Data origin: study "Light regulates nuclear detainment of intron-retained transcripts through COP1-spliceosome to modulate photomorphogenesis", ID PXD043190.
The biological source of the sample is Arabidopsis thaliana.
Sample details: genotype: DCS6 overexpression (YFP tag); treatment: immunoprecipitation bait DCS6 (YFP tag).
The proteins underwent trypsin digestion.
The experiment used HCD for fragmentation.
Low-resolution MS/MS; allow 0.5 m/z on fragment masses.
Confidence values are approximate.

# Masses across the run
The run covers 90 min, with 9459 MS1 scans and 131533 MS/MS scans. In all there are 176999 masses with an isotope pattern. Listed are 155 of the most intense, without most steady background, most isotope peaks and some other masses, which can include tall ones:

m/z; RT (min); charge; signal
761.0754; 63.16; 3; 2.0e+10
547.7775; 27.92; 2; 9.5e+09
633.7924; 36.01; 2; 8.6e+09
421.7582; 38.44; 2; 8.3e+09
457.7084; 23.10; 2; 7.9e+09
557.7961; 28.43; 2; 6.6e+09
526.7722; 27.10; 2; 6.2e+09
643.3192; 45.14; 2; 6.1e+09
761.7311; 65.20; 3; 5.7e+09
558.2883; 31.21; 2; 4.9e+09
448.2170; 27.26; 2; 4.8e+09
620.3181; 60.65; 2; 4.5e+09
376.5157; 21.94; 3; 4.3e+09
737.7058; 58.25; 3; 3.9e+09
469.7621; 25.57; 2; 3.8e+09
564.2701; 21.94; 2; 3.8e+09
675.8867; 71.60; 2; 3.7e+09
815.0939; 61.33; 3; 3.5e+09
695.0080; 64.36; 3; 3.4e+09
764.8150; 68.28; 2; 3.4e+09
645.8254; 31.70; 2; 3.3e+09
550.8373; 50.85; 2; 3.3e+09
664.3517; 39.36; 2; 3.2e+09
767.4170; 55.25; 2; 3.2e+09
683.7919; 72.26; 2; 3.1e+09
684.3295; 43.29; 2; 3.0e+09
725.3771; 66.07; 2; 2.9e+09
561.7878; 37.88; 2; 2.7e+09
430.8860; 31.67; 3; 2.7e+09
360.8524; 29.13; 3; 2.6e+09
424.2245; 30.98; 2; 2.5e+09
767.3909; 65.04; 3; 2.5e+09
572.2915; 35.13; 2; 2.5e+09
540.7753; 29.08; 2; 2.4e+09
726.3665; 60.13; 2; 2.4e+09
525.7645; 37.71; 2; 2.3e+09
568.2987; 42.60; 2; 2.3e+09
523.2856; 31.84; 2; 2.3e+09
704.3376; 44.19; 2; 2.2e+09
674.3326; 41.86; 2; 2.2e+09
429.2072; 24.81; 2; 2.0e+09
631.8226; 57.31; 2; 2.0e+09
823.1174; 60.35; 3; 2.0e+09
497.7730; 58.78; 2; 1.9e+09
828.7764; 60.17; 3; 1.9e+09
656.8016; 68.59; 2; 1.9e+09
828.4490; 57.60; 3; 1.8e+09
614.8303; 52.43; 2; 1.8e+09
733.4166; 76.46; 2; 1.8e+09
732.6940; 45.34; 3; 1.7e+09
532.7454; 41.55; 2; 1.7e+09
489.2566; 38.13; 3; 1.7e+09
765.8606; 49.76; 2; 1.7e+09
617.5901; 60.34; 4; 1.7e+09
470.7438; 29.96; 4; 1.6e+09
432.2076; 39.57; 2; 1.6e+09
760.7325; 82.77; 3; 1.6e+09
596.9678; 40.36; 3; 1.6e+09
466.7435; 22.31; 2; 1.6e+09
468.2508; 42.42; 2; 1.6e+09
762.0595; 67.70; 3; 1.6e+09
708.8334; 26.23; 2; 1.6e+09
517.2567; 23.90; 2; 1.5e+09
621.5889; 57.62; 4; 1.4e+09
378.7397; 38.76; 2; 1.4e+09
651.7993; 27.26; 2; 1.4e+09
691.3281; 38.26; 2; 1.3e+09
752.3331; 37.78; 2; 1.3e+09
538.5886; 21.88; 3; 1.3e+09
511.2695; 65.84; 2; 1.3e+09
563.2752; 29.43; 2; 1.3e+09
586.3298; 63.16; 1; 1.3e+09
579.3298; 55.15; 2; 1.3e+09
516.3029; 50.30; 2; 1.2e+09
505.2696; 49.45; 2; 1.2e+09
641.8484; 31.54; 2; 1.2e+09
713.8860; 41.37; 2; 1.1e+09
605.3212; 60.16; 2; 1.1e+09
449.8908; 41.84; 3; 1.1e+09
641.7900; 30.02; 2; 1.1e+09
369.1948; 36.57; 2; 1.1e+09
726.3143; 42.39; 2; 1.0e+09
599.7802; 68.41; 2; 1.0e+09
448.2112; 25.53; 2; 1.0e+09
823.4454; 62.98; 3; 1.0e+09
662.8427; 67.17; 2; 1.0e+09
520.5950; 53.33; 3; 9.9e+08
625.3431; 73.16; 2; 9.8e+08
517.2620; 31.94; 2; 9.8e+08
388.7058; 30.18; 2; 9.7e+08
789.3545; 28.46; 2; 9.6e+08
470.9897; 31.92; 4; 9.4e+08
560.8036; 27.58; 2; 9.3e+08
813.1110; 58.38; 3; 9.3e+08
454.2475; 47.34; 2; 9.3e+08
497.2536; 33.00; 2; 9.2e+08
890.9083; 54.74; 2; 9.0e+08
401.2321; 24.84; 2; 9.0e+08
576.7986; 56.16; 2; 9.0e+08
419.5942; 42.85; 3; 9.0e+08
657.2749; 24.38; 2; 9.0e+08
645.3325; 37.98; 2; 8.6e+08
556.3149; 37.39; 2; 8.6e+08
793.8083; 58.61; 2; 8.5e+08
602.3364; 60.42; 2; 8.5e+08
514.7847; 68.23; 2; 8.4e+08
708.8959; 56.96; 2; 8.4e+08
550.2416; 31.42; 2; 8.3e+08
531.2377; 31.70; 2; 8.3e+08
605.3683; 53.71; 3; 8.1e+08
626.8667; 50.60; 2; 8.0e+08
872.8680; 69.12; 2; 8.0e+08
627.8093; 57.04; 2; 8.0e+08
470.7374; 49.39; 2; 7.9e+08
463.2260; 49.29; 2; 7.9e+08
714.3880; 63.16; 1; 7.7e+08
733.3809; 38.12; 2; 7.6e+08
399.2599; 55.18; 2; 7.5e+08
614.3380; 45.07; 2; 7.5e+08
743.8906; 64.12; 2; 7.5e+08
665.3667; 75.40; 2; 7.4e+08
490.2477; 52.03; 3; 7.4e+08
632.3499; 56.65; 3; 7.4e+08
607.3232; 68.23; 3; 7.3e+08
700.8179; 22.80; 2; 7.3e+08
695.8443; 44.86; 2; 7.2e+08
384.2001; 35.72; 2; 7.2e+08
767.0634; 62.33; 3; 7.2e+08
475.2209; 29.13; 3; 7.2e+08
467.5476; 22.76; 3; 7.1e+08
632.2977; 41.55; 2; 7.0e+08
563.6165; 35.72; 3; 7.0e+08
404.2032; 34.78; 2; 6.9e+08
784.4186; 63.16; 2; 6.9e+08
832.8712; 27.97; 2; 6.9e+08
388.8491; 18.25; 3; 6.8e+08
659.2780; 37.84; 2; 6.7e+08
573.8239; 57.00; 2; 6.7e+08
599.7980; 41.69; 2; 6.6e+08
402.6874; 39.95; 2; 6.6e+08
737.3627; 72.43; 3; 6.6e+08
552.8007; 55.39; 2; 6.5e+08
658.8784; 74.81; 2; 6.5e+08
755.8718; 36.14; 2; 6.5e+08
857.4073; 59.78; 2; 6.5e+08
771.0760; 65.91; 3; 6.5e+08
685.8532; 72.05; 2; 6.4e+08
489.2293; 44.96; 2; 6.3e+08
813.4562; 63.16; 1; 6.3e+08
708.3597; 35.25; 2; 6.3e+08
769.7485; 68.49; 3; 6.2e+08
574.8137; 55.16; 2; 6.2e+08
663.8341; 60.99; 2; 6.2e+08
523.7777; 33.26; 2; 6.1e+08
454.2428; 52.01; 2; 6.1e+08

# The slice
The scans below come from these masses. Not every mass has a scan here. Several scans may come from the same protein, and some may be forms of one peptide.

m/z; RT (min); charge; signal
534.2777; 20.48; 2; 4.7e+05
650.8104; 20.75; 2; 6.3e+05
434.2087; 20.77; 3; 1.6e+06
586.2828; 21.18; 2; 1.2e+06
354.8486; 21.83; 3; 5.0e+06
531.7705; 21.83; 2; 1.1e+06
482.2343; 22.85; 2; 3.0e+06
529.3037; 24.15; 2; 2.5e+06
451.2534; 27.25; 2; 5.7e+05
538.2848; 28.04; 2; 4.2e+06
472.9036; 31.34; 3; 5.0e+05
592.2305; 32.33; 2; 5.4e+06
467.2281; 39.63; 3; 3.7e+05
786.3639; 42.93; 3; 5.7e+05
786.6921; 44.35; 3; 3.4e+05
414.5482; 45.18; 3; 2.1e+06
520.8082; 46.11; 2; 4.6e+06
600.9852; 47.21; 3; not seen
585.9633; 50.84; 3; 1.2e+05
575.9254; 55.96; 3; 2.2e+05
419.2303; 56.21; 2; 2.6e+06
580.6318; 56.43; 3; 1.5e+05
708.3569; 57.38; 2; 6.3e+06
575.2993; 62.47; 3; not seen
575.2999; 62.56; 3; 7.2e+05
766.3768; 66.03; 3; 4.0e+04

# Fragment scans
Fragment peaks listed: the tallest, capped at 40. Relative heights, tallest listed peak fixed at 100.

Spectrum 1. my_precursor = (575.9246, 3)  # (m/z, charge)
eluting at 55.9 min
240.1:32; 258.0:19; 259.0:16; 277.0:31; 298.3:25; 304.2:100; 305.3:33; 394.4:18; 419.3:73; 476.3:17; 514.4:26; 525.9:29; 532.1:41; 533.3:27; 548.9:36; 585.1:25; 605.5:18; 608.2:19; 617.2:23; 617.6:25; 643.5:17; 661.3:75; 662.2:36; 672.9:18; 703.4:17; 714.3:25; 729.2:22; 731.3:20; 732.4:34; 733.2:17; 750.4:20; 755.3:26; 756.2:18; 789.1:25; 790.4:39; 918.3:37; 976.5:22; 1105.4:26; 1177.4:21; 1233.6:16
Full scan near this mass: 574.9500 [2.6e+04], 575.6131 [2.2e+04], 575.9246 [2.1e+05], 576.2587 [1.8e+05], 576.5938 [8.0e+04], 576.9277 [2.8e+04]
Putative peptide: ESFEKEWEELDER
Reliability: 99%
Protein: Protein CROWDED NUCLEI 1 (CRWN1, F4HRT5)
Annotation: 304.2 y2; 419.3 y3; 514.4 y4-H2O; 617.6 y9^2; 661.3 y5; 662.2 y5 iso1; 672.9 y10-H2O^2; 750.4 b6; 755.3 y11^2; 790.4 y6; 976.5 y7; 1105.4 y8; 1233.6 y9

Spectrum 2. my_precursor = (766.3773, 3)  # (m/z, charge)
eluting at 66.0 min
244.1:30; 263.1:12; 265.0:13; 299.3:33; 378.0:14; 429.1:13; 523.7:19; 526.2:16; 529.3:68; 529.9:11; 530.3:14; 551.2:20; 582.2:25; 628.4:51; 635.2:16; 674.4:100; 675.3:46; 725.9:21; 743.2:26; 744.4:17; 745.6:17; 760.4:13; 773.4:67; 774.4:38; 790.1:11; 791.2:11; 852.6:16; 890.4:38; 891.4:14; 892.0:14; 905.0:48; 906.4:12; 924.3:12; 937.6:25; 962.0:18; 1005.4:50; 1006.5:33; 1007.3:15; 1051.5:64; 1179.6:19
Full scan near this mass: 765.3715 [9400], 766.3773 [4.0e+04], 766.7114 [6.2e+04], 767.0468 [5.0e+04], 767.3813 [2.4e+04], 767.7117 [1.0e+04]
Putative peptide: RAAPYDVYDQLDFDVPVGTR
Reliability: 99%
Protein: NADH dehydrogenase [ubiquinone] iron-sulfur protein 2 (NAD7, P93306)
Annotation: 299.3 b3; 526.2 b9^2; 529.3 y5; 628.4 y6; 674.4 b6; 675.3 b6 iso1; 743.2 y7; 760.4 parent-H2O^3; 773.4 b7; 774.4 b7 iso1; 890.4 y8; 891.4 y8 iso1; 1005.4 y9; 1006.5 y9 iso1; 1051.5 b9; 1179.6 b10

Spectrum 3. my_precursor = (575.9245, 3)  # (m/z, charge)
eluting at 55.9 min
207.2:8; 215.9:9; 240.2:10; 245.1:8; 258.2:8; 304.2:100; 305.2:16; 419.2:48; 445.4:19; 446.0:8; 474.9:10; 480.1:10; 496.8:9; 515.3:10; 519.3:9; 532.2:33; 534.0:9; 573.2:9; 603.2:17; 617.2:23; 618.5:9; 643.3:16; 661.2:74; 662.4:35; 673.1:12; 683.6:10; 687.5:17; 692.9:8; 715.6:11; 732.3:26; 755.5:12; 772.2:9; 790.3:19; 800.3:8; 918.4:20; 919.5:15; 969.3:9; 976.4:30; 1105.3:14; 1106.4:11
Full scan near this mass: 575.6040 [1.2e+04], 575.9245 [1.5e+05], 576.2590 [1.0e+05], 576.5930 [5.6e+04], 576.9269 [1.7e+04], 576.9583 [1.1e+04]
Same precursor as scan 1 and at about the same time. Recurring here: that scan's y2, y3, y5, y6, y7, y8, y9^2 and y11^2.
Putative peptide: ESFEKEWEELDER
Reliability: 99%
Protein: Protein CROWDED NUCLEI 1 (CRWN1, F4HRT5)
Annotation: 304.2 y2; 419.2 y3; 532.2 y4; 603.2 b5-H2O; 617.2 y9^2; 643.3 y5-H2O; 661.2 y5; 662.4 y5 iso1; 732.3 b6-H2O; 755.5 y11^2; 790.3 y6; 976.4 y7; 1105.3 y8; 1106.4 y8 iso1

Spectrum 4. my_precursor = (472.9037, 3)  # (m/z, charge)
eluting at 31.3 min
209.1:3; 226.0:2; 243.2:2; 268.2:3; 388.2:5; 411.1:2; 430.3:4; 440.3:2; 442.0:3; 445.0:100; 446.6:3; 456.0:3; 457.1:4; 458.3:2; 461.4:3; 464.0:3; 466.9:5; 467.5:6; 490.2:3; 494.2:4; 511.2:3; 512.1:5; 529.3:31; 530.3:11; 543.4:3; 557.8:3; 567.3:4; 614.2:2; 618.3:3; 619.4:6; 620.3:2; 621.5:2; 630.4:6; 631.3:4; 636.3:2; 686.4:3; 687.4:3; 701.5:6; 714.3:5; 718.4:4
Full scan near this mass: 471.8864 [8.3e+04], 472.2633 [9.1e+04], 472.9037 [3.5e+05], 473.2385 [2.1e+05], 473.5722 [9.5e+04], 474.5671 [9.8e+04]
Putative peptide: QREDLREWER
Reliability: 99%
Protein: Protein CROWDED NUCLEI 1 (CRWN1, F4HRT5)
Annotation: 388.2 y5^2; 445.0 y6^2; 490.2 y3; 529.3 b4; 530.3 b4 iso1; 619.4 y4; 620.3 y4 iso1

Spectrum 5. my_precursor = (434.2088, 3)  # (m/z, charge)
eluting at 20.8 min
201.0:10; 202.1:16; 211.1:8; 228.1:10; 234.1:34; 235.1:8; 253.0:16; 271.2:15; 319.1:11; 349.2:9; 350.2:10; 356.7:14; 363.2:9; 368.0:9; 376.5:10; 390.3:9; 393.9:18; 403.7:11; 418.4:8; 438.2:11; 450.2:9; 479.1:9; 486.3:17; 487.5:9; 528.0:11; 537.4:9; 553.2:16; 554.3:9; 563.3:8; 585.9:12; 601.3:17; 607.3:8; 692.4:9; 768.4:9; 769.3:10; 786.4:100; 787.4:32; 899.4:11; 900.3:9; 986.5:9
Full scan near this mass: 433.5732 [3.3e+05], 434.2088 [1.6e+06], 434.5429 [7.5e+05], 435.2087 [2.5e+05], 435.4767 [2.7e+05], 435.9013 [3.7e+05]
Putative peptide: INSSIGQDHDSK
Reliability: 99%
Protein: Myosin-6 (XI-2, Q9LKB9)
Annotation: 211.1 b2-NH3; 228.1 b2; 234.1 y2; 349.2 y3; 393.9 y7^2; 450.2 y8^2; 486.3 y4; 537.4 y10^2; 601.3 y5; 769.3 y7-NH3; 786.4 y7; 787.4 y7 iso1; 899.4 y8; 986.5 y9

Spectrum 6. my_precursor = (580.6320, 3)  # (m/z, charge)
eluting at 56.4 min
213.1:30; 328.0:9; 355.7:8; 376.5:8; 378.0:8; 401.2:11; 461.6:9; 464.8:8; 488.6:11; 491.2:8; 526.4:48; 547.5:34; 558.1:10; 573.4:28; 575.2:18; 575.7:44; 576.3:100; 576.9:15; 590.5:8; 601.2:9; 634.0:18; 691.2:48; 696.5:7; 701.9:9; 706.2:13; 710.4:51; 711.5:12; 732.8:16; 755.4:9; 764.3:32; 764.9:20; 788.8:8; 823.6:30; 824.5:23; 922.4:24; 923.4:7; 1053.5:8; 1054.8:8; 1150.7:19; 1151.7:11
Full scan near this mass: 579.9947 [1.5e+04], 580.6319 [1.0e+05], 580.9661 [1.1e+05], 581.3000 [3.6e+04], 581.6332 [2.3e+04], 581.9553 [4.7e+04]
Putative peptide: VLM(+15.99)DDPMVLHGDIIR
Reliability: 99%
Protein: Sister chromatid cohesion 1 protein 4 (SYN4, Q8W1Y0)
Annotation: 213.1 b2; 355.7 y6^2; 401.2 y3; 461.6 y8^2; 547.5 y14^3; 573.4 y5; 576.3 y10^2; 590.5 b5; 691.2 y12^2; 710.4 y6; 711.5 y6 iso1; 755.4 y13-H2O^2; 764.3 y13^2; 823.6 y7; 922.4 y8; 923.4 y8 iso1; 1053.5 y9; 1150.7 y10; 1151.7 y10 iso1

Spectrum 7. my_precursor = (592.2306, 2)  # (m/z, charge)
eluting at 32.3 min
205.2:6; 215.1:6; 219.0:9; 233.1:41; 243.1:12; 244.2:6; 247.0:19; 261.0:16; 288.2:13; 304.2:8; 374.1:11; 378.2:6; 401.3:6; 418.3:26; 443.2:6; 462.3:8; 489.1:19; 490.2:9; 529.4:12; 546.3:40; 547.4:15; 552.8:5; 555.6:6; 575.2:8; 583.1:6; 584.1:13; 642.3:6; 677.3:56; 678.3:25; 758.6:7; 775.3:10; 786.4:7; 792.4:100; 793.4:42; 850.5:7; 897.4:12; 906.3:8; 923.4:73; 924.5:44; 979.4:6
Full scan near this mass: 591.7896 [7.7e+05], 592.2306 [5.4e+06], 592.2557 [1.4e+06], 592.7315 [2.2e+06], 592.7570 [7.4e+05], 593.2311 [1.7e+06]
Putative peptide: EMMDMQNER
Reliability: 99%
Protein: Protein CROWDED NUCLEI 1 (CRWN1, F4HRT5)
Annotation: 233.1 a2; 243.1 b2-H2O; 261.0 b2; 304.2 y2; 374.1 b3-H2O; 401.3 y3-NH3; 418.3 y3; 462.3 y7^2; 489.1 b4-H2O; 546.3 y4; 547.4 y4 iso1; 584.1 parent-NH3^2; 677.3 y5; 678.3 y5 iso1; 775.3 y6-NH3; 792.4 y6; 793.4 y6 iso1; 906.3 y7-NH3; 923.4 y7; 924.5 y7 iso1

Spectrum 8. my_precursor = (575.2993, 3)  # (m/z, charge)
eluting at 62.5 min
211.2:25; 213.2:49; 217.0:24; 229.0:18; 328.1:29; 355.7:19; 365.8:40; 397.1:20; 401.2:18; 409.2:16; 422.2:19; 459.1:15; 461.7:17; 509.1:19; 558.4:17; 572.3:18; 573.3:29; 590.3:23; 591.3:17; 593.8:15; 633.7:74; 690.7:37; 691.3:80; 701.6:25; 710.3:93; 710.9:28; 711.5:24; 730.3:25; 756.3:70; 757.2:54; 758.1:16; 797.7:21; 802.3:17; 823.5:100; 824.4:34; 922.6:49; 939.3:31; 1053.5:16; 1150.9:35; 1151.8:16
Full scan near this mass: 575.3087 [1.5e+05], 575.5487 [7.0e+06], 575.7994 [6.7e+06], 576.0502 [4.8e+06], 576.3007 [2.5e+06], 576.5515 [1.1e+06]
Relative to scan 6, the neutral mass is about 16.00 Da lighter. The peaks in common include that scan's y5, y6, y6^2, y7, y8, y8^2, y9 and y12^2. Shifted by that mass, divided by the ion's charge: that scan's y13^2 to 756.3.
Putative peptide: VLMDDPMVLHGDIIR
Reliability: 99%
Protein: Sister chromatid cohesion 1 protein 4 (SYN4, Q8W1Y0)
Annotation: 213.2 b2; 355.7 y6^2; 401.2 y3; 459.1 b4; 461.7 y8^2; 573.3 y5; 633.7 y11^2; 691.3 y12^2; 710.3 y6; 756.3 y13^2; 802.3 b7; 823.5 y7; 824.4 y7 iso1; 922.6 y8; 1053.5 y9

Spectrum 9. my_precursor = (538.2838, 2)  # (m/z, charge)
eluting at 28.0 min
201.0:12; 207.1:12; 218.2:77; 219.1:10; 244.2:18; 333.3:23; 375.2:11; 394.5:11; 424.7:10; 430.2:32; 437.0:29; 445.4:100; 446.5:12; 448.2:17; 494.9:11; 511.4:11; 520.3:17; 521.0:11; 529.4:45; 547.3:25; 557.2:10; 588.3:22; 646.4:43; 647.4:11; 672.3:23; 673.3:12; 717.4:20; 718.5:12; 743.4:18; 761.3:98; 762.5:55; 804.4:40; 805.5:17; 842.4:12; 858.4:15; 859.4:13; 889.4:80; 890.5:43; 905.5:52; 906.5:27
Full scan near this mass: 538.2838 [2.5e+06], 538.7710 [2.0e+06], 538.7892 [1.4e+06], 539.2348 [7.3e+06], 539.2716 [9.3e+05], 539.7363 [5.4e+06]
Putative peptide: SVKDVVDDAK
Reliability: 99%
Protein: Protein CROWDED NUCLEI 1 (CRWN1, F4HRT5)
Annotation: 218.2 y2; 333.3 y3; 430.2 b4; 445.4 y8^2; 448.2 y4; 494.9 y9^2; 511.4 b5-H2O; 529.4 parent-H2O^2; 547.3 y5; 646.4 y6; 647.4 y6 iso1; 743.4 b7; 761.3 y7; 762.5 y7 iso1; 858.4 b8; 889.4 y8; 890.5 y8 iso1

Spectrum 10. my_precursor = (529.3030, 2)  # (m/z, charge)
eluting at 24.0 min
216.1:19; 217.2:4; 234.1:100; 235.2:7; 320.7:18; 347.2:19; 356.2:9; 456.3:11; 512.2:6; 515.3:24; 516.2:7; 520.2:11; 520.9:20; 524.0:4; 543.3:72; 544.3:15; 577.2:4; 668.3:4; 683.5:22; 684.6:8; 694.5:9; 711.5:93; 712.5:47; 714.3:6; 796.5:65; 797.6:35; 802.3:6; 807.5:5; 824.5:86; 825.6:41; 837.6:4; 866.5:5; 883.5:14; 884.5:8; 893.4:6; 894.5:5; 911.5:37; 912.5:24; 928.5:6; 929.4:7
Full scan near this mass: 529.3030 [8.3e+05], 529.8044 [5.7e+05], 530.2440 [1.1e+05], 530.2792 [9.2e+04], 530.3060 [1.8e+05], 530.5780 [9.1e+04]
Putative peptide: RVTGEPALSK
Reliability: 99%
Protein: Protein CROWDED NUCLEI 1 (CRWN1, F4HRT5)
Annotation: 216.1 y2-H2O; 234.1 y2; 320.7 b6^2; 347.2 y3; 356.2 b7^2; 456.3 b9^2; 515.3 y5; 516.2 y5 iso1; 520.2 parent-H2O^2; 543.3 b5; 544.3 b5 iso1; 683.5 y7-H2O or a7; 711.5 b7; 712.5 b7 iso1; 802.3 y8; 807.5 b8-NH3; 824.5 b8; 825.6 b8 iso1; 883.5 y9-H2O or a9; 893.4 b9-H2O; 911.5 b9; 912.5 b9 iso1

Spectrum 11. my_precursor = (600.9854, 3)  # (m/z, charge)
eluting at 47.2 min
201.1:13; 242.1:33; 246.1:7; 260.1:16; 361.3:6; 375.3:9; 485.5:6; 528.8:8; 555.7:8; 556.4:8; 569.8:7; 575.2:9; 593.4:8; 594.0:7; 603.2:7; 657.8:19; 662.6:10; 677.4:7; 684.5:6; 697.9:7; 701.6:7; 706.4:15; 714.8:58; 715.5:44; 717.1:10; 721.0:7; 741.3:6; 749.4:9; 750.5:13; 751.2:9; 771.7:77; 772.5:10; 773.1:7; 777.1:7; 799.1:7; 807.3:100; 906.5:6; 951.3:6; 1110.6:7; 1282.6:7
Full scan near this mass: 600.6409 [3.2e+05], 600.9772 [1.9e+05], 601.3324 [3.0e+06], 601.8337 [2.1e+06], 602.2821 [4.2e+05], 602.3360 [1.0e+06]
Putative peptide: STALNEEDRAGLVNALK
Reliability: 85%
Protein: Nucleosome assembly protein 1;2 (NAP1;2, Q9ZUP3)
Annotation: 242.1 b3-H2O or y2-H2O; 260.1 b3 or y2; 528.8 y10^2; 593.4 y11^2; 657.8 y6 or y12^2; 714.8 y7 or y13^2; 771.7 y14^2 or b15^2; 807.3 y15^2

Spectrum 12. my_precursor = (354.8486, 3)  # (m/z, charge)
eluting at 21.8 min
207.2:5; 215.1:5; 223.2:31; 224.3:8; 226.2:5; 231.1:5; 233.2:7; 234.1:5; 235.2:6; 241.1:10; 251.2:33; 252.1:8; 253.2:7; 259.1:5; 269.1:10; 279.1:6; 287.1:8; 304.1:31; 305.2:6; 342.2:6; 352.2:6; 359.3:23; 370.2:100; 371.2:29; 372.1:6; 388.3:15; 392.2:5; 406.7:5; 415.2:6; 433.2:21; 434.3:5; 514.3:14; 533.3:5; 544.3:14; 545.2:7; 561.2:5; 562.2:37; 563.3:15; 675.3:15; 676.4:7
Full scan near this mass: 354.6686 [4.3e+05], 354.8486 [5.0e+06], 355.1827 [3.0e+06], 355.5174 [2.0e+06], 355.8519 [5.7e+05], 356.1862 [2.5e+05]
Putative peptide: HIHLEEER
Reliability: 99%
Protein: Protein CROWDED NUCLEI 1 (CRWN1, F4HRT5)
Annotation: 223.2 a2; 233.2 b2-H2O; 251.2 b2 or b4^2; 287.1 y2-NH3; 304.1 y2; 370.2 b3-H2O; 371.2 b3-H2O iso1; 388.3 b3; 406.7 y6^2; 415.2 y3-H2O; 433.2 y3; 434.3 y3 iso1; 562.2 y4; 563.3 y4 iso1; 675.3 y5; 676.4 y5 iso1

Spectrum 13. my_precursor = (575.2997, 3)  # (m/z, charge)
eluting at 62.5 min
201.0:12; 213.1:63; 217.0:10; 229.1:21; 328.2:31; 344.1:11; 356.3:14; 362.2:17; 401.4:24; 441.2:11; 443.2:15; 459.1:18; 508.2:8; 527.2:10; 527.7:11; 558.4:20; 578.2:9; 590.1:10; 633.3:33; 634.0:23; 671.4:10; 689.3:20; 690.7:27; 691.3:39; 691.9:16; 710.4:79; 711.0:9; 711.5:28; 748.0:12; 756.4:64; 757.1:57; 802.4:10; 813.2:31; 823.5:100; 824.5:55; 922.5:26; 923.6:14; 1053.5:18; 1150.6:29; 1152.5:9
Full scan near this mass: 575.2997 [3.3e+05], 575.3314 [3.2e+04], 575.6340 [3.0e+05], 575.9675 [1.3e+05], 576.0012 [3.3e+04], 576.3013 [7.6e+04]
Same precursor as scan 8 and at about the same time. The peaks in common include that scan's b7, y6, y7, y8, y9, y11^2, y12^2 and y13^2.
Putative peptide: VLMDDPMVLHGDIIR
Reliability: 99%
Protein: Sister chromatid cohesion 1 protein 4 (SYN4, Q8W1Y0)
Annotation: 213.1 b2; 344.1 b3; 401.4 y3 or b7^2; 441.2 b4-H2O; 459.1 b4; 508.2 b9^2; 527.7 y9^2; 633.3 y11^2; 671.4 b6; 691.3 y12^2; 710.4 y6; 756.4 y13^2; 802.4 b7; 813.2 y14^2; 823.5 y7; 824.5 y7 iso1; 922.5 y8; 923.6 y8 iso1; 1053.5 y9; 1150.6 y10

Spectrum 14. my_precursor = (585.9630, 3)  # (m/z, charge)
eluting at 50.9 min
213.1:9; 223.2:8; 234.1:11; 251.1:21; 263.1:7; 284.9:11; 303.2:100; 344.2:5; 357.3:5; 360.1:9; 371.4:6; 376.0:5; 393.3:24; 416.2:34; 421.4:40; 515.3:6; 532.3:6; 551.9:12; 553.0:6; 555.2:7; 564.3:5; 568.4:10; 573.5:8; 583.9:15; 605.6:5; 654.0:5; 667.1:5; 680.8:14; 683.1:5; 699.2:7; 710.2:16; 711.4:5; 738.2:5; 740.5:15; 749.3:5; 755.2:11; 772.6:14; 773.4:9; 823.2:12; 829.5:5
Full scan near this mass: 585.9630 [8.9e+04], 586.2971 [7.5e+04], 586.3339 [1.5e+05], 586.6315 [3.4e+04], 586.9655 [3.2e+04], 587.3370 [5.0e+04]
Against scan 6, this peptide measures about 15.99 Da heavier. Shared peaks include that scan's b2, y6 and y7. Shifted by that mass, divided by the ion's charge: scan 6's y10^2 to 583.9, y13^2 to 772.6.
Putative peptide: VLM(+15.99)DDPM(+15.99)VLHGDIIR
Reliability: 90%
Protein: Sister chromatid cohesion 1 protein 4 (SYN4, Q8W1Y0)
Annotation: 213.1 b2; 357.3 y9^3; 360.1 b3; 555.2 y5-H2O; 583.9 y10^2; 710.2 y6; 711.4 y6 iso1; 772.6 y13^2; 823.2 y7

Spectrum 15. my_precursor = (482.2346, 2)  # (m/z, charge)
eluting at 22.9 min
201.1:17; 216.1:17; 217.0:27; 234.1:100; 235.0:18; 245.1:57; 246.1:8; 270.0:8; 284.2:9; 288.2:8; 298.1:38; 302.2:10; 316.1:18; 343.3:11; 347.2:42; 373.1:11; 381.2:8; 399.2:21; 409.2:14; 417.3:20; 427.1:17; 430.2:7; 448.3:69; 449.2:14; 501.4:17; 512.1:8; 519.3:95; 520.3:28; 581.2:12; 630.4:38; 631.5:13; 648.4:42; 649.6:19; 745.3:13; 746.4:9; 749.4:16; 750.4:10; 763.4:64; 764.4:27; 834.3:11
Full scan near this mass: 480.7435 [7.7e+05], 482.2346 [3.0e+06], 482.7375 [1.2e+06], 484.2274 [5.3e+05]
Putative peptide: EADEATLSK
Reliability: 99%
Protein: Protein CROWDED NUCLEI 1 (CRWN1, F4HRT5)
Annotation: 201.1 b2; 216.1 y2-H2O; 234.1 y2; 288.2 a3; 298.1 b3-H2O; 316.1 b3; 347.2 y3; 427.1 b4-H2O; 430.2 y4-H2O; 448.3 y4; 449.2 y4 iso1; 519.3 y5; 520.3 y5 iso1; 648.4 y6; 649.6 y6 iso1; 745.3 y7-H2O; 763.4 y7; 764.4 y7 iso1; 834.3 y8

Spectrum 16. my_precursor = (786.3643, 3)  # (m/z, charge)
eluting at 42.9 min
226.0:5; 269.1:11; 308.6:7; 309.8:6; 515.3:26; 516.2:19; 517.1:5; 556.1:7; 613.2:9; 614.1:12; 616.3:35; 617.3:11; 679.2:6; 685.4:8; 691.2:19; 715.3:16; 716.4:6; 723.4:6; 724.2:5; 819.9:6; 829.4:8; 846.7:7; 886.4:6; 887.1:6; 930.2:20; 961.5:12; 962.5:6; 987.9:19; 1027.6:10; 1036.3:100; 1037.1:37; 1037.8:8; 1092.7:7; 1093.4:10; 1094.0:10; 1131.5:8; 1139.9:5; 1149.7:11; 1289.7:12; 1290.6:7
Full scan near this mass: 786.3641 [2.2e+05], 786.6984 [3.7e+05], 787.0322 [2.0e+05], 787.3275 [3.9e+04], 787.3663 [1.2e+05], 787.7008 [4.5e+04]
Putative peptide: ATNPDSNGSSHGTGLDMVTPVSGR
Reliability: 99%
Protein: Protein CROWDED NUCLEI 1 (CRWN1, F4HRT5)
Annotation: 269.1 b3-H2O; 308.6 y6^2; 515.3 y5; 614.1 b13^2; 616.3 y6; 617.3 y6 iso1; 691.2 y21^3; 715.3 y7; 716.4 y7 iso1; 829.4 y17^2 or y8-NH3; 886.4 y18^2; 930.2 y19^2; 961.5 y9; 962.5 y9 iso1; 987.9 y20^2; 1036.3 y21^2; 1093.4 y22^2; 1131.5 y11; 1289.7 y13; 1290.6 y13 iso1

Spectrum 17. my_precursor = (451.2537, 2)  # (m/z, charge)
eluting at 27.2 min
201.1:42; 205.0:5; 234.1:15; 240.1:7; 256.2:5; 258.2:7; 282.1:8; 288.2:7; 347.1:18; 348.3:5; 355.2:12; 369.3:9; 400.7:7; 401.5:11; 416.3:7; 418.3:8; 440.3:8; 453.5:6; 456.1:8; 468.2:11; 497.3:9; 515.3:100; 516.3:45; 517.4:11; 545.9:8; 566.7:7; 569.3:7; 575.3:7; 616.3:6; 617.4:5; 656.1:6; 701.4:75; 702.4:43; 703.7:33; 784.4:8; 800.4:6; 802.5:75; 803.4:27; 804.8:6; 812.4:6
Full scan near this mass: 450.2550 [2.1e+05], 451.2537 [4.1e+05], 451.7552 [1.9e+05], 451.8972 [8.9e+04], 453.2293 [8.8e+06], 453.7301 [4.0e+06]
Compared with scan 10, the neutral mass is about 156.10 Da lighter. Recurring here: that scan's y2, y3, y5 and y8.
Putative peptide: VTGEPALSK
Reliability: 99%
Protein: Protein CROWDED NUCLEI 1 (CRWN1, F4HRT5)
Annotation: 201.1 b2; 234.1 y2; 240.1 b3-H2O; 258.2 b3; 347.1 y3; 369.3 b4-H2O; 418.3 y4; 497.3 y5-H2O; 515.3 y5; 516.3 y5 iso1; 701.4 y7; 702.4 y7 iso1; 784.4 y8-H2O; 802.5 y8; 803.4 y8 iso1

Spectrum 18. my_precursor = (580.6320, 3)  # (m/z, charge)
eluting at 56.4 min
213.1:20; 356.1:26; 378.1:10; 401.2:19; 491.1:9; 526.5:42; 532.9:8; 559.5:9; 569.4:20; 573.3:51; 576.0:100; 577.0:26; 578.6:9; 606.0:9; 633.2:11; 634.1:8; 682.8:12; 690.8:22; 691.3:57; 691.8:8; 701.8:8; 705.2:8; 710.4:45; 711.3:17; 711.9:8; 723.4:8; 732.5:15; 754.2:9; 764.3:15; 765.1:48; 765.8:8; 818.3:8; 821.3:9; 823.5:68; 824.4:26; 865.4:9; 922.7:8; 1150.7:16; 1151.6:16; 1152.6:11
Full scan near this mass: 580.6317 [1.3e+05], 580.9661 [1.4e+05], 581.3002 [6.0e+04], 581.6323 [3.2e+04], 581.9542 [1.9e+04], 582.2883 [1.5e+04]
Same precursor as scan 6 and at about the same time. The peaks in common include that scan's y5, y6, y7, y8, y10, y10^2, y12^2 and y13^2.
Putative peptide: VLM(+15.99)DDPMVLHGDIIR
Reliability: 99%
Protein: Sister chromatid cohesion 1 protein 4 (SYN4, Q8W1Y0)
Annotation: 213.1 b2; 401.2 y3; 573.3 y5; 576.0 y10^2; 633.2 y11^2; 691.3 y12^2; 710.4 y6; 711.3 y6 iso1; 764.3 y13^2; 818.3 b7; 821.3 y14^2; 823.5 y7; 824.4 y7 iso1; 922.7 y8; 1150.7 y10

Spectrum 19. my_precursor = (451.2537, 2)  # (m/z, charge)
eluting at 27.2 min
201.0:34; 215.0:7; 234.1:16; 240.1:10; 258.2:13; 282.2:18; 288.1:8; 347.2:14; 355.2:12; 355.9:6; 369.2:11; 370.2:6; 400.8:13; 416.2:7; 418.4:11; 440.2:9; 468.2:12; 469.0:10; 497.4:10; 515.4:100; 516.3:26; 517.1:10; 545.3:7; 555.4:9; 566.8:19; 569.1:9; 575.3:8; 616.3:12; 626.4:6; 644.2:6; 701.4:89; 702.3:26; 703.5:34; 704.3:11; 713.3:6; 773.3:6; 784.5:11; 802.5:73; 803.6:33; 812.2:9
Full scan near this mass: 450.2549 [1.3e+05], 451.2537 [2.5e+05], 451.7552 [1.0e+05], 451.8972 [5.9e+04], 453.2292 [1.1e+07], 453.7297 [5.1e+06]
The same precursor as scan 17 and at about the same time. Shared peaks include scan 17's b2, b3, y2, y3, y4, y5, y7 and y8.
Putative peptide: VTGEPALSK
Reliability: 99%
Protein: Protein CROWDED NUCLEI 1 (CRWN1, F4HRT5)
Annotation: 201.0 b2; 234.1 y2; 240.1 b3-H2O; 258.2 b3; 347.2 y3; 369.2 b4-H2O; 418.4 y4; 497.4 y5-H2O; 515.4 y5; 516.3 y5 iso1; 555.4 b6; 626.4 y6-H2O; 644.2 y6; 701.4 y7; 702.3 y7 iso1; 784.5 y8-H2O; 802.5 y8; 803.6 y8 iso1

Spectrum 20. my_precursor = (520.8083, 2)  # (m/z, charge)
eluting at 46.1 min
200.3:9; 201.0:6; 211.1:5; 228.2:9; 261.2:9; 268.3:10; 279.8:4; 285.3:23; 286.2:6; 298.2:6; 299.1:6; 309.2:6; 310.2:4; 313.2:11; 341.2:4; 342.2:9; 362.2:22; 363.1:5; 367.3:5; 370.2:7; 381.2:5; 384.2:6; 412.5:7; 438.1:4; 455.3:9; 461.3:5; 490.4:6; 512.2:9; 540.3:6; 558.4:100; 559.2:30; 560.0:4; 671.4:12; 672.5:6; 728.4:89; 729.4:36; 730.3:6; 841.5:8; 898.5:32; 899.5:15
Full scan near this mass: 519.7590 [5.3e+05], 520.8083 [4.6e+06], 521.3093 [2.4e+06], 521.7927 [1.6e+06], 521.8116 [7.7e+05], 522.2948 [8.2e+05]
Putative peptide: AAGLGLPVTGGK
Reliability: 99%
Protein: Protein CROWDED NUCLEI 1 (CRWN1, F4HRT5)
Annotation: 261.2 y3; 279.8 y6^2; 285.3 a4; 313.2 b4; 342.2 a5; 362.2 y4; 363.1 y4 iso1; 370.2 b5; 455.3 a6; 461.3 y5; 540.3 y6-H2O; 558.4 y6; 559.2 y6 iso1; 671.4 y7; 672.5 y7 iso1; 728.4 y8; 729.4 y8 iso1; 841.5 y9; 898.5 y10; 899.5 y10 iso1

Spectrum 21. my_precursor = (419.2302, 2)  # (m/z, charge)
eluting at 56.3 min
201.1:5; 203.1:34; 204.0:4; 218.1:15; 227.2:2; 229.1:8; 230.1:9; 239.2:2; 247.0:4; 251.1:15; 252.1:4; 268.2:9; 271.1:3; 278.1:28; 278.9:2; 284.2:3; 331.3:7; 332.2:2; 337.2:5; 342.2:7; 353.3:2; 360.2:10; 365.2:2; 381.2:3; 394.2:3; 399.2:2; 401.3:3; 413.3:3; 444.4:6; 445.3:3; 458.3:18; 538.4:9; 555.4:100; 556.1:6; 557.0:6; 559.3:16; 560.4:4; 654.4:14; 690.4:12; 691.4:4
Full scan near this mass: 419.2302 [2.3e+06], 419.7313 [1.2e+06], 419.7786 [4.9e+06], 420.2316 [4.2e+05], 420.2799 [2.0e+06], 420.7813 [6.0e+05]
Putative peptide: no confident match

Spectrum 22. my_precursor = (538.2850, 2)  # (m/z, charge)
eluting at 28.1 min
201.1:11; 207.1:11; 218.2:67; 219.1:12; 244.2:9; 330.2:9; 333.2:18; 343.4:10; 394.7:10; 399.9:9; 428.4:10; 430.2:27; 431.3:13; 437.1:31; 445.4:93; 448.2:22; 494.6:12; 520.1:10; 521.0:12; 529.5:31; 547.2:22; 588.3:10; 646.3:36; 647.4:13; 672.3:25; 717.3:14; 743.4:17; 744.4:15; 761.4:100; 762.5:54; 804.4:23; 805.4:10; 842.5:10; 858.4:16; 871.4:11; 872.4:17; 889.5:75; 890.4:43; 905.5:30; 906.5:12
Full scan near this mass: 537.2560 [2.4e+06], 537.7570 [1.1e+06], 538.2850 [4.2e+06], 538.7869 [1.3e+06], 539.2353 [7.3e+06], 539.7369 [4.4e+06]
Same precursor as scan 9 and at about the same time. The peaks in common include scan 9's y2, y3, y4, y5, y6, y7, y8 and y8^2.
Putative peptide: SVKDVVDDAK
Reliability: 99%
Protein: Protein CROWDED NUCLEI 1 (CRWN1, F4HRT5)
Annotation: 218.2 y2; 333.2 y3; 430.2 b4 or y4-H2O; 445.4 y8^2; 448.2 y4; 529.5 parent-H2O^2; 547.2 y5; 646.3 y6; 647.4 y6 iso1; 743.4 b7; 761.4 y7; 762.5 y7 iso1; 858.4 b8; 872.4 y8-NH3; 889.5 y8; 890.4 y8 iso1

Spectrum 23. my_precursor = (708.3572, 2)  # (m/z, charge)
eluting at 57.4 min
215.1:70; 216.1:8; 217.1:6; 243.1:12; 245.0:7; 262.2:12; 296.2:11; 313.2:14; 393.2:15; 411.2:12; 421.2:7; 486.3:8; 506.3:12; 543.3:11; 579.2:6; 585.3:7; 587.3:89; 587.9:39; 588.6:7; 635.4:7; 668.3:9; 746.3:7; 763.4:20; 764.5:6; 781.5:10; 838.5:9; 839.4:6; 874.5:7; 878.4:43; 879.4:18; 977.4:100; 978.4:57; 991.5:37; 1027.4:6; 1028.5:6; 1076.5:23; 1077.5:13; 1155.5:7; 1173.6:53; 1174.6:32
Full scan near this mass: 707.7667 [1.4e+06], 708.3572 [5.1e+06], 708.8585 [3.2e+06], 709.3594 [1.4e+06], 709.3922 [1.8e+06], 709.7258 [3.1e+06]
Putative peptide: EIPVVDQELMDK
Reliability: 99%
Protein: Myosin-6 (XI-2, Q9LKB9)
Annotation: 215.1 a2; 243.1 b2; 245.0 y2-NH3; 262.2 y2; 393.2 y3; 411.2 a4; 421.2 b4-H2O; 506.3 y4; 587.3 y10^2; 746.3 y6-NH3; 763.4 y6; 781.5 b7; 878.4 y7; 879.4 y7 iso1; 977.4 y8; 978.4 y8 iso1; 1076.5 y9; 1077.5 y9 iso1; 1155.5 y10-H2O; 1173.6 y10; 1174.6 y10 iso1

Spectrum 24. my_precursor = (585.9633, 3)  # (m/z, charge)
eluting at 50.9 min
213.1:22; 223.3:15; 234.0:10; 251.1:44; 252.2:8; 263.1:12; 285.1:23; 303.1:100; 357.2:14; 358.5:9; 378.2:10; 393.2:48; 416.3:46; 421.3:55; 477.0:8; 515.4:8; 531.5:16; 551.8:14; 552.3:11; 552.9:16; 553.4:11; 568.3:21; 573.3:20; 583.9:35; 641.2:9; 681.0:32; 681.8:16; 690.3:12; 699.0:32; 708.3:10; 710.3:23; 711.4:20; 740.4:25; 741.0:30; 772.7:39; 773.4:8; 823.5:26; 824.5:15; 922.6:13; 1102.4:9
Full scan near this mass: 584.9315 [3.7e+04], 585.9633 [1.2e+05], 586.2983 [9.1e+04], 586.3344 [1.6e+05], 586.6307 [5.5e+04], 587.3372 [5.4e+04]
The same precursor as scan 14 and at about the same time. Shared peaks include scan 14's b2, y6, y7, y9^3, y10^2 and y13^2.
Putative peptide: VLM(+15.99)DDPM(+15.99)VLHGDIIR
Reliability: 99%
Protein: Sister chromatid cohesion 1 protein 4 (SYN4, Q8W1Y0)
Annotation: 213.1 b2; 357.2 y9^3; 573.3 y5; 583.9 y10^2; 641.2 y11^2; 699.0 y12^2; 710.3 y6; 772.7 y13^2; 823.5 y7; 824.5 y7 iso1; 922.6 y8

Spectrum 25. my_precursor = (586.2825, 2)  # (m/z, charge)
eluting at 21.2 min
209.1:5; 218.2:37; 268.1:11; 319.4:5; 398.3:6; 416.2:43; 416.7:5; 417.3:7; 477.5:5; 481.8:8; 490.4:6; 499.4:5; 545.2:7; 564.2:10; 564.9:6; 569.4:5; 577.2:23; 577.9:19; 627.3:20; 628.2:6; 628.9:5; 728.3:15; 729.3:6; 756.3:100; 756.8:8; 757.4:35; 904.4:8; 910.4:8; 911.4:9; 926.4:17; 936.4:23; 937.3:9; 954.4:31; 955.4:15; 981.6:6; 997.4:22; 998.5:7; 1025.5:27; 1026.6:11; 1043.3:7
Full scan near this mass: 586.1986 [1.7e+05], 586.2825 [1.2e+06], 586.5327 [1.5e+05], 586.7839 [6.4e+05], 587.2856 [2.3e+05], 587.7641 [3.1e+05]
Putative peptide: (-17.03)-QRETEEPTAK
Reliability: 99%
Protein: ABC transporter F family member 3 (ABCF3, Q8H0V6)
Annotation: 218.2 y2; 268.1 b2; 319.4 y3; 398.3 y4-H2O; 416.2 y4; 545.2 y5; 577.2 parent-H2O^2; 627.3 b5; 628.2 b5 iso1; 756.3 b6; 904.4 y8; 936.4 b8-H2O; 954.4 b8; 955.4 b8 iso1; 997.4 a9; 1025.5 b9; 1026.6 b9 iso1

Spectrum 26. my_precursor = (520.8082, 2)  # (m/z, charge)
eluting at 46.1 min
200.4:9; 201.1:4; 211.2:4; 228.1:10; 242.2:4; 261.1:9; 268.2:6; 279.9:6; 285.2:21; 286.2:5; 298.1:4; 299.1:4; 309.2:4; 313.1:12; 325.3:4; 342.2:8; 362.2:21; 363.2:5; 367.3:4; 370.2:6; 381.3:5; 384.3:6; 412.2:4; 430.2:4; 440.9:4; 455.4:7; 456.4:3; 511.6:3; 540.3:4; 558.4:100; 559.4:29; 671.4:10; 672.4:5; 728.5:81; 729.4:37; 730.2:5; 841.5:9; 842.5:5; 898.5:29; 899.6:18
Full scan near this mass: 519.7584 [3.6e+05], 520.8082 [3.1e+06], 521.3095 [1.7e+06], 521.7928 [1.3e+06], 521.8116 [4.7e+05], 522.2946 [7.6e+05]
Same precursor as scan 20 and at about the same time. Recurring here: scan 20's b5, y3, y4, y6, y7, y8, y9 and y10.
Putative peptide: AAGLGLPVTGGK
Reliability: 99%
Protein: Protein CROWDED NUCLEI 1 (CRWN1, F4HRT5)
Annotation: 261.1 y3; 285.2 a4; 313.1 b4; 342.2 a5; 362.2 y4; 363.2 y4 iso1; 370.2 b5; 455.4 a6; 540.3 y6-H2O; 558.4 y6; 559.4 y6 iso1; 671.4 y7; 672.4 y7 iso1; 728.5 y8; 729.4 y8 iso1; 841.5 y9; 842.5 y9 iso1; 898.5 y10; 899.6 y10 iso1

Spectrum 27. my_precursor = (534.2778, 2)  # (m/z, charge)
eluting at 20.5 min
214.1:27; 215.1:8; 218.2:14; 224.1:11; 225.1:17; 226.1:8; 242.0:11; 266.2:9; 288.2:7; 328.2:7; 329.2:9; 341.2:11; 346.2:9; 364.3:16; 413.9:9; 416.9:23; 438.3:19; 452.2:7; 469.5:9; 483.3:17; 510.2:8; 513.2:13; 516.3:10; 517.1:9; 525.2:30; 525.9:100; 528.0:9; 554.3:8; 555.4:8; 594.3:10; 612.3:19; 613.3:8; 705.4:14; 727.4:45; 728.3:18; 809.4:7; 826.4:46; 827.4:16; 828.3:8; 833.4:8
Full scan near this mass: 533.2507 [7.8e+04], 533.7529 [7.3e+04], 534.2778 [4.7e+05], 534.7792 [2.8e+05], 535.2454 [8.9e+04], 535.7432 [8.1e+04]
Putative peptide: QLVDEHQAK
Reliability: 99%
Protein: Protein CROWDED NUCLEI 1 (CRWN1, F4HRT5)
Annotation: 214.1 a2; 218.2 y2; 224.1 b2-H2O; 225.1 b2-NH3; 242.0 b2 or y4^2; 328.2 y3-H2O; 329.2 y3-NH3; 341.2 b3; 346.2 y3; 364.3 y6^2; 413.9 y7^2; 483.3 y4; 525.2 parent-H2O^2; 594.3 y5-H2O; 612.3 y5; 613.3 y5 iso1; 705.4 b6-NH3; 727.4 y6; 728.3 y6 iso1; 809.4 y7-NH3; 826.4 y7; 827.4 y7 iso1; 833.4 b7-NH3

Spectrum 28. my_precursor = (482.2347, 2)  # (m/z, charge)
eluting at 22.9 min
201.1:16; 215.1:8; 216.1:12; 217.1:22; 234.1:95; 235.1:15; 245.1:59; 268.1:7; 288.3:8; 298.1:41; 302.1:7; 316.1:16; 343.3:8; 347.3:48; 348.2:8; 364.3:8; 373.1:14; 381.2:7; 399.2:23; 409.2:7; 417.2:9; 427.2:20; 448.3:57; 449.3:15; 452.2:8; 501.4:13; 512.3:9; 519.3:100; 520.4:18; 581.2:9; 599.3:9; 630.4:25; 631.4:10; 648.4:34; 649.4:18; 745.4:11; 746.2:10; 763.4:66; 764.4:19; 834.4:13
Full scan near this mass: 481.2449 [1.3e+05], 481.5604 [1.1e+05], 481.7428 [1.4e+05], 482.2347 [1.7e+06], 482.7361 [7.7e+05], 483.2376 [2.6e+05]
Same precursor as scan 15 and at about the same time. The peaks in common include that scan's b3, y2, y3, y4, y5, y6, y7 and y8.
Putative peptide: EADEATLSK
Reliability: 99%
Protein: Protein CROWDED NUCLEI 1 (CRWN1, F4HRT5)
Annotation: 201.1 b2; 234.1 y2; 288.3 a3; 298.1 b3-H2O; 316.1 b3; 347.3 y3; 417.2 a4; 427.2 b4-H2O; 448.3 y4; 449.3 y4 iso1; 501.4 y5-H2O; 519.3 y5; 520.4 y5 iso1; 599.3 b6-H2O; 648.4 y6; 649.4 y6 iso1; 745.4 y7-H2O; 763.4 y7; 764.4 y7 iso1; 834.4 y8

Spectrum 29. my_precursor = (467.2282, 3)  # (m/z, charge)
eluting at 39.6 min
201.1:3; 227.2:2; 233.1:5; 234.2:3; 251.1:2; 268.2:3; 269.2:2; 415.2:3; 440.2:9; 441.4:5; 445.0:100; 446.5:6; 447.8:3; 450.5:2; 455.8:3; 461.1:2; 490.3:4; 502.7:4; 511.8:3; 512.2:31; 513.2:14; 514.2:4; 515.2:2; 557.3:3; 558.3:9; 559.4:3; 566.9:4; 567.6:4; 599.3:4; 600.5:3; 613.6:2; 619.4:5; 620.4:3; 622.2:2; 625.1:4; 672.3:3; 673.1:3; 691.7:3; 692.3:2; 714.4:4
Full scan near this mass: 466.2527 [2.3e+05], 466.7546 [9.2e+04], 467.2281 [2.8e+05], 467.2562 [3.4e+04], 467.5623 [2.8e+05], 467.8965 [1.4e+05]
Compared with scan 4, this peptide measures about 17.03 Da lighter. Recurring here: that scan's y3, y4 and y6^2. Moved by the same mass: scan 4's b4 to 512.2.
Putative peptide: (-17.03)-QREDLREWER
Reliability: 99%
Protein: Protein CROWDED NUCLEI 1 (CRWN1, F4HRT5)
Annotation: 268.2 b2; 445.0 y6^2; 490.3 y3; 512.2 b4; 513.2 b4 iso1; 558.3 y8-NH3^2 or y8-H2O^2; 566.9 y8^2; 619.4 y4

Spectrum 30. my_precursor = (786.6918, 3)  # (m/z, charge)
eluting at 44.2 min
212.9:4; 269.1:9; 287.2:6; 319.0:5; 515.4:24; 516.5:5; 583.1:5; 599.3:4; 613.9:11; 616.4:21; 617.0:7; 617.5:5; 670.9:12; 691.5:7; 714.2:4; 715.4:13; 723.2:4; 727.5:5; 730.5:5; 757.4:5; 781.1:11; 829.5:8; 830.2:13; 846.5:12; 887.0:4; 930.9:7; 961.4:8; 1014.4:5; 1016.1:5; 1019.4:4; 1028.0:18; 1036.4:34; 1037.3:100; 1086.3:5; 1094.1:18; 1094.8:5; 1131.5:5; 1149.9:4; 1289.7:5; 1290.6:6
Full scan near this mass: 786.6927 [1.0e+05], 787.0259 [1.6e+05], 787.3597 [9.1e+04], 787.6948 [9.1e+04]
Compared with scan 16, the neutral mass is about 0.98 Da heavier. Shared peaks include scan 16's y5, y6, y7, y9, y11, y13 and y21^2.
Putative peptide: ATNPDSN(+0.98)GSSHGTGLDMVTPVSGR
Reliability: 85%
Protein: Protein CROWDED NUCLEI 1 (CRWN1, F4HRT5)
Annotation: 269.1 b3-H2O; 287.2 b3; 319.0 y3; 515.4 y5; 516.5 y5 iso1; 599.3 y6-NH3; 616.4 y6; 617.0 y12^2; 714.2 y14^2; 715.4 y7; 781.1 parent-H2O^3; 846.5 y8; 887.0 y18^2; 961.4 y9; 1036.4 y21^2; 1131.5 y11; 1289.7 y13

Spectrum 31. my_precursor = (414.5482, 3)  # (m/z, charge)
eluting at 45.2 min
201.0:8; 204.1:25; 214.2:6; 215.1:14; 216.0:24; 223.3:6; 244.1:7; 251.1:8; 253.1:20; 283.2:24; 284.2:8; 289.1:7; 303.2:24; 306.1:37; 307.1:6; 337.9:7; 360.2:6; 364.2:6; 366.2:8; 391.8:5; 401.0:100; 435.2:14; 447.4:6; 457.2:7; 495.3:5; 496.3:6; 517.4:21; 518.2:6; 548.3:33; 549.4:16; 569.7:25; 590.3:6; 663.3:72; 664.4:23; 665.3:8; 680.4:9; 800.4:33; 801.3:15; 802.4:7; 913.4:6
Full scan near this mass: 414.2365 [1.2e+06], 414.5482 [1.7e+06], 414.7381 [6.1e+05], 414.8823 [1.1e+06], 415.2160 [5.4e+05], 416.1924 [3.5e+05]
Putative peptide: SQLLHDIEMR
Reliability: 99%
Protein: Protein CROWDED NUCLEI 1 (CRWN1, F4HRT5)
Annotation: 216.0 b2; 289.1 y2-NH3; 306.1 y2; 391.8 y6-H2O^2; 401.0 y6^2; 435.2 y3; 457.2 y7^2; 548.3 y4; 549.4 y4 iso1; 663.3 y5; 664.4 y5 iso1; 800.4 y6; 801.3 y6 iso1; 913.4 y7

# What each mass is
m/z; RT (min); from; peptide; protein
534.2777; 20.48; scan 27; QLVDEHQAK; CRWN1
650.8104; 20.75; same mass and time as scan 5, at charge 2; INSSIGQDHDSK; XI-2
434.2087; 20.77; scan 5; INSSIGQDHDSK; XI-2
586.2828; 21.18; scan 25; (-17.03)-QRETEEPTAK; ABCF3
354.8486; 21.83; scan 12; HIHLEEER; CRWN1
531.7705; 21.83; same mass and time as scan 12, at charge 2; HIHLEEER; CRWN1
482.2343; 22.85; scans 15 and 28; EADEATLSK; CRWN1
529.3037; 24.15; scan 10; RVTGEPALSK; CRWN1
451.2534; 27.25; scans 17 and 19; VTGEPALSK; CRWN1
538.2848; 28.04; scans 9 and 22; SVKDVVDDAK; CRWN1
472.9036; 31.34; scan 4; QREDLREWER; CRWN1
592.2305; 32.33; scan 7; EMMDMQNER; CRWN1
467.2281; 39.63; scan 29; (-17.03)-QREDLREWER; CRWN1
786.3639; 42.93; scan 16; ATNPDSNGSSHGTGLDMVTPVSGR; CRWN1
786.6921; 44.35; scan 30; ATNPDSN(+0.98)GSSHGTGLDMVTPVSGR; CRWN1
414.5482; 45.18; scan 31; SQLLHDIEMR; CRWN1
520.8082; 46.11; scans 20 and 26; AAGLGLPVTGGK; CRWN1
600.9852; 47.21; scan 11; STALNEEDRAGLVNALK; NAP1;2
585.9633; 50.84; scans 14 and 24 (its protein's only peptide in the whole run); VLM(+15.99)DDPM(+15.99)VLHGDIIR; SYN4 (rests on one peptide)
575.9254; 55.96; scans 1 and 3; ESFEKEWEELDER; CRWN1
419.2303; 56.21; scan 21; no label; -
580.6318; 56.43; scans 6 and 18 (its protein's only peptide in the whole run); VLM(+15.99)DDPMVLHGDIIR; SYN4 (rests on one peptide)
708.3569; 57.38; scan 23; EIPVVDQELMDK; XI-2
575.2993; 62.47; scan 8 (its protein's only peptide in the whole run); VLMDDPMVLHGDIIR; SYN4 (rests on one peptide)
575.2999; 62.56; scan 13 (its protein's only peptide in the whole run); VLMDDPMVLHGDIIR; SYN4 (rests on one peptide)
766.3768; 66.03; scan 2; RAAPYDVYDQLDFDVPVGTR; NAD7

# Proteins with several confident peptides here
- Scans 1, 3, 4, 7, 9, 10, 12, 15, 16, 17, 19, 20, 22, 26, 27, 28, 29, 30 and 31: 12 peptides of Protein CROWDED NUCLEI 1 (CRWN1, F4HRT5). These scans cover residues 17-40, 219-237, 340-348, 519-531, 552-559, 605-614, 661-669, 777-788, 908-917 and 1019-1028 of its 1132 residues.
- Scans 5 and 23: 2 peptides of Myosin-6 (XI-2, Q9LKB9). These scans cover residues 416-427 and 962-973 of its 1505 residues.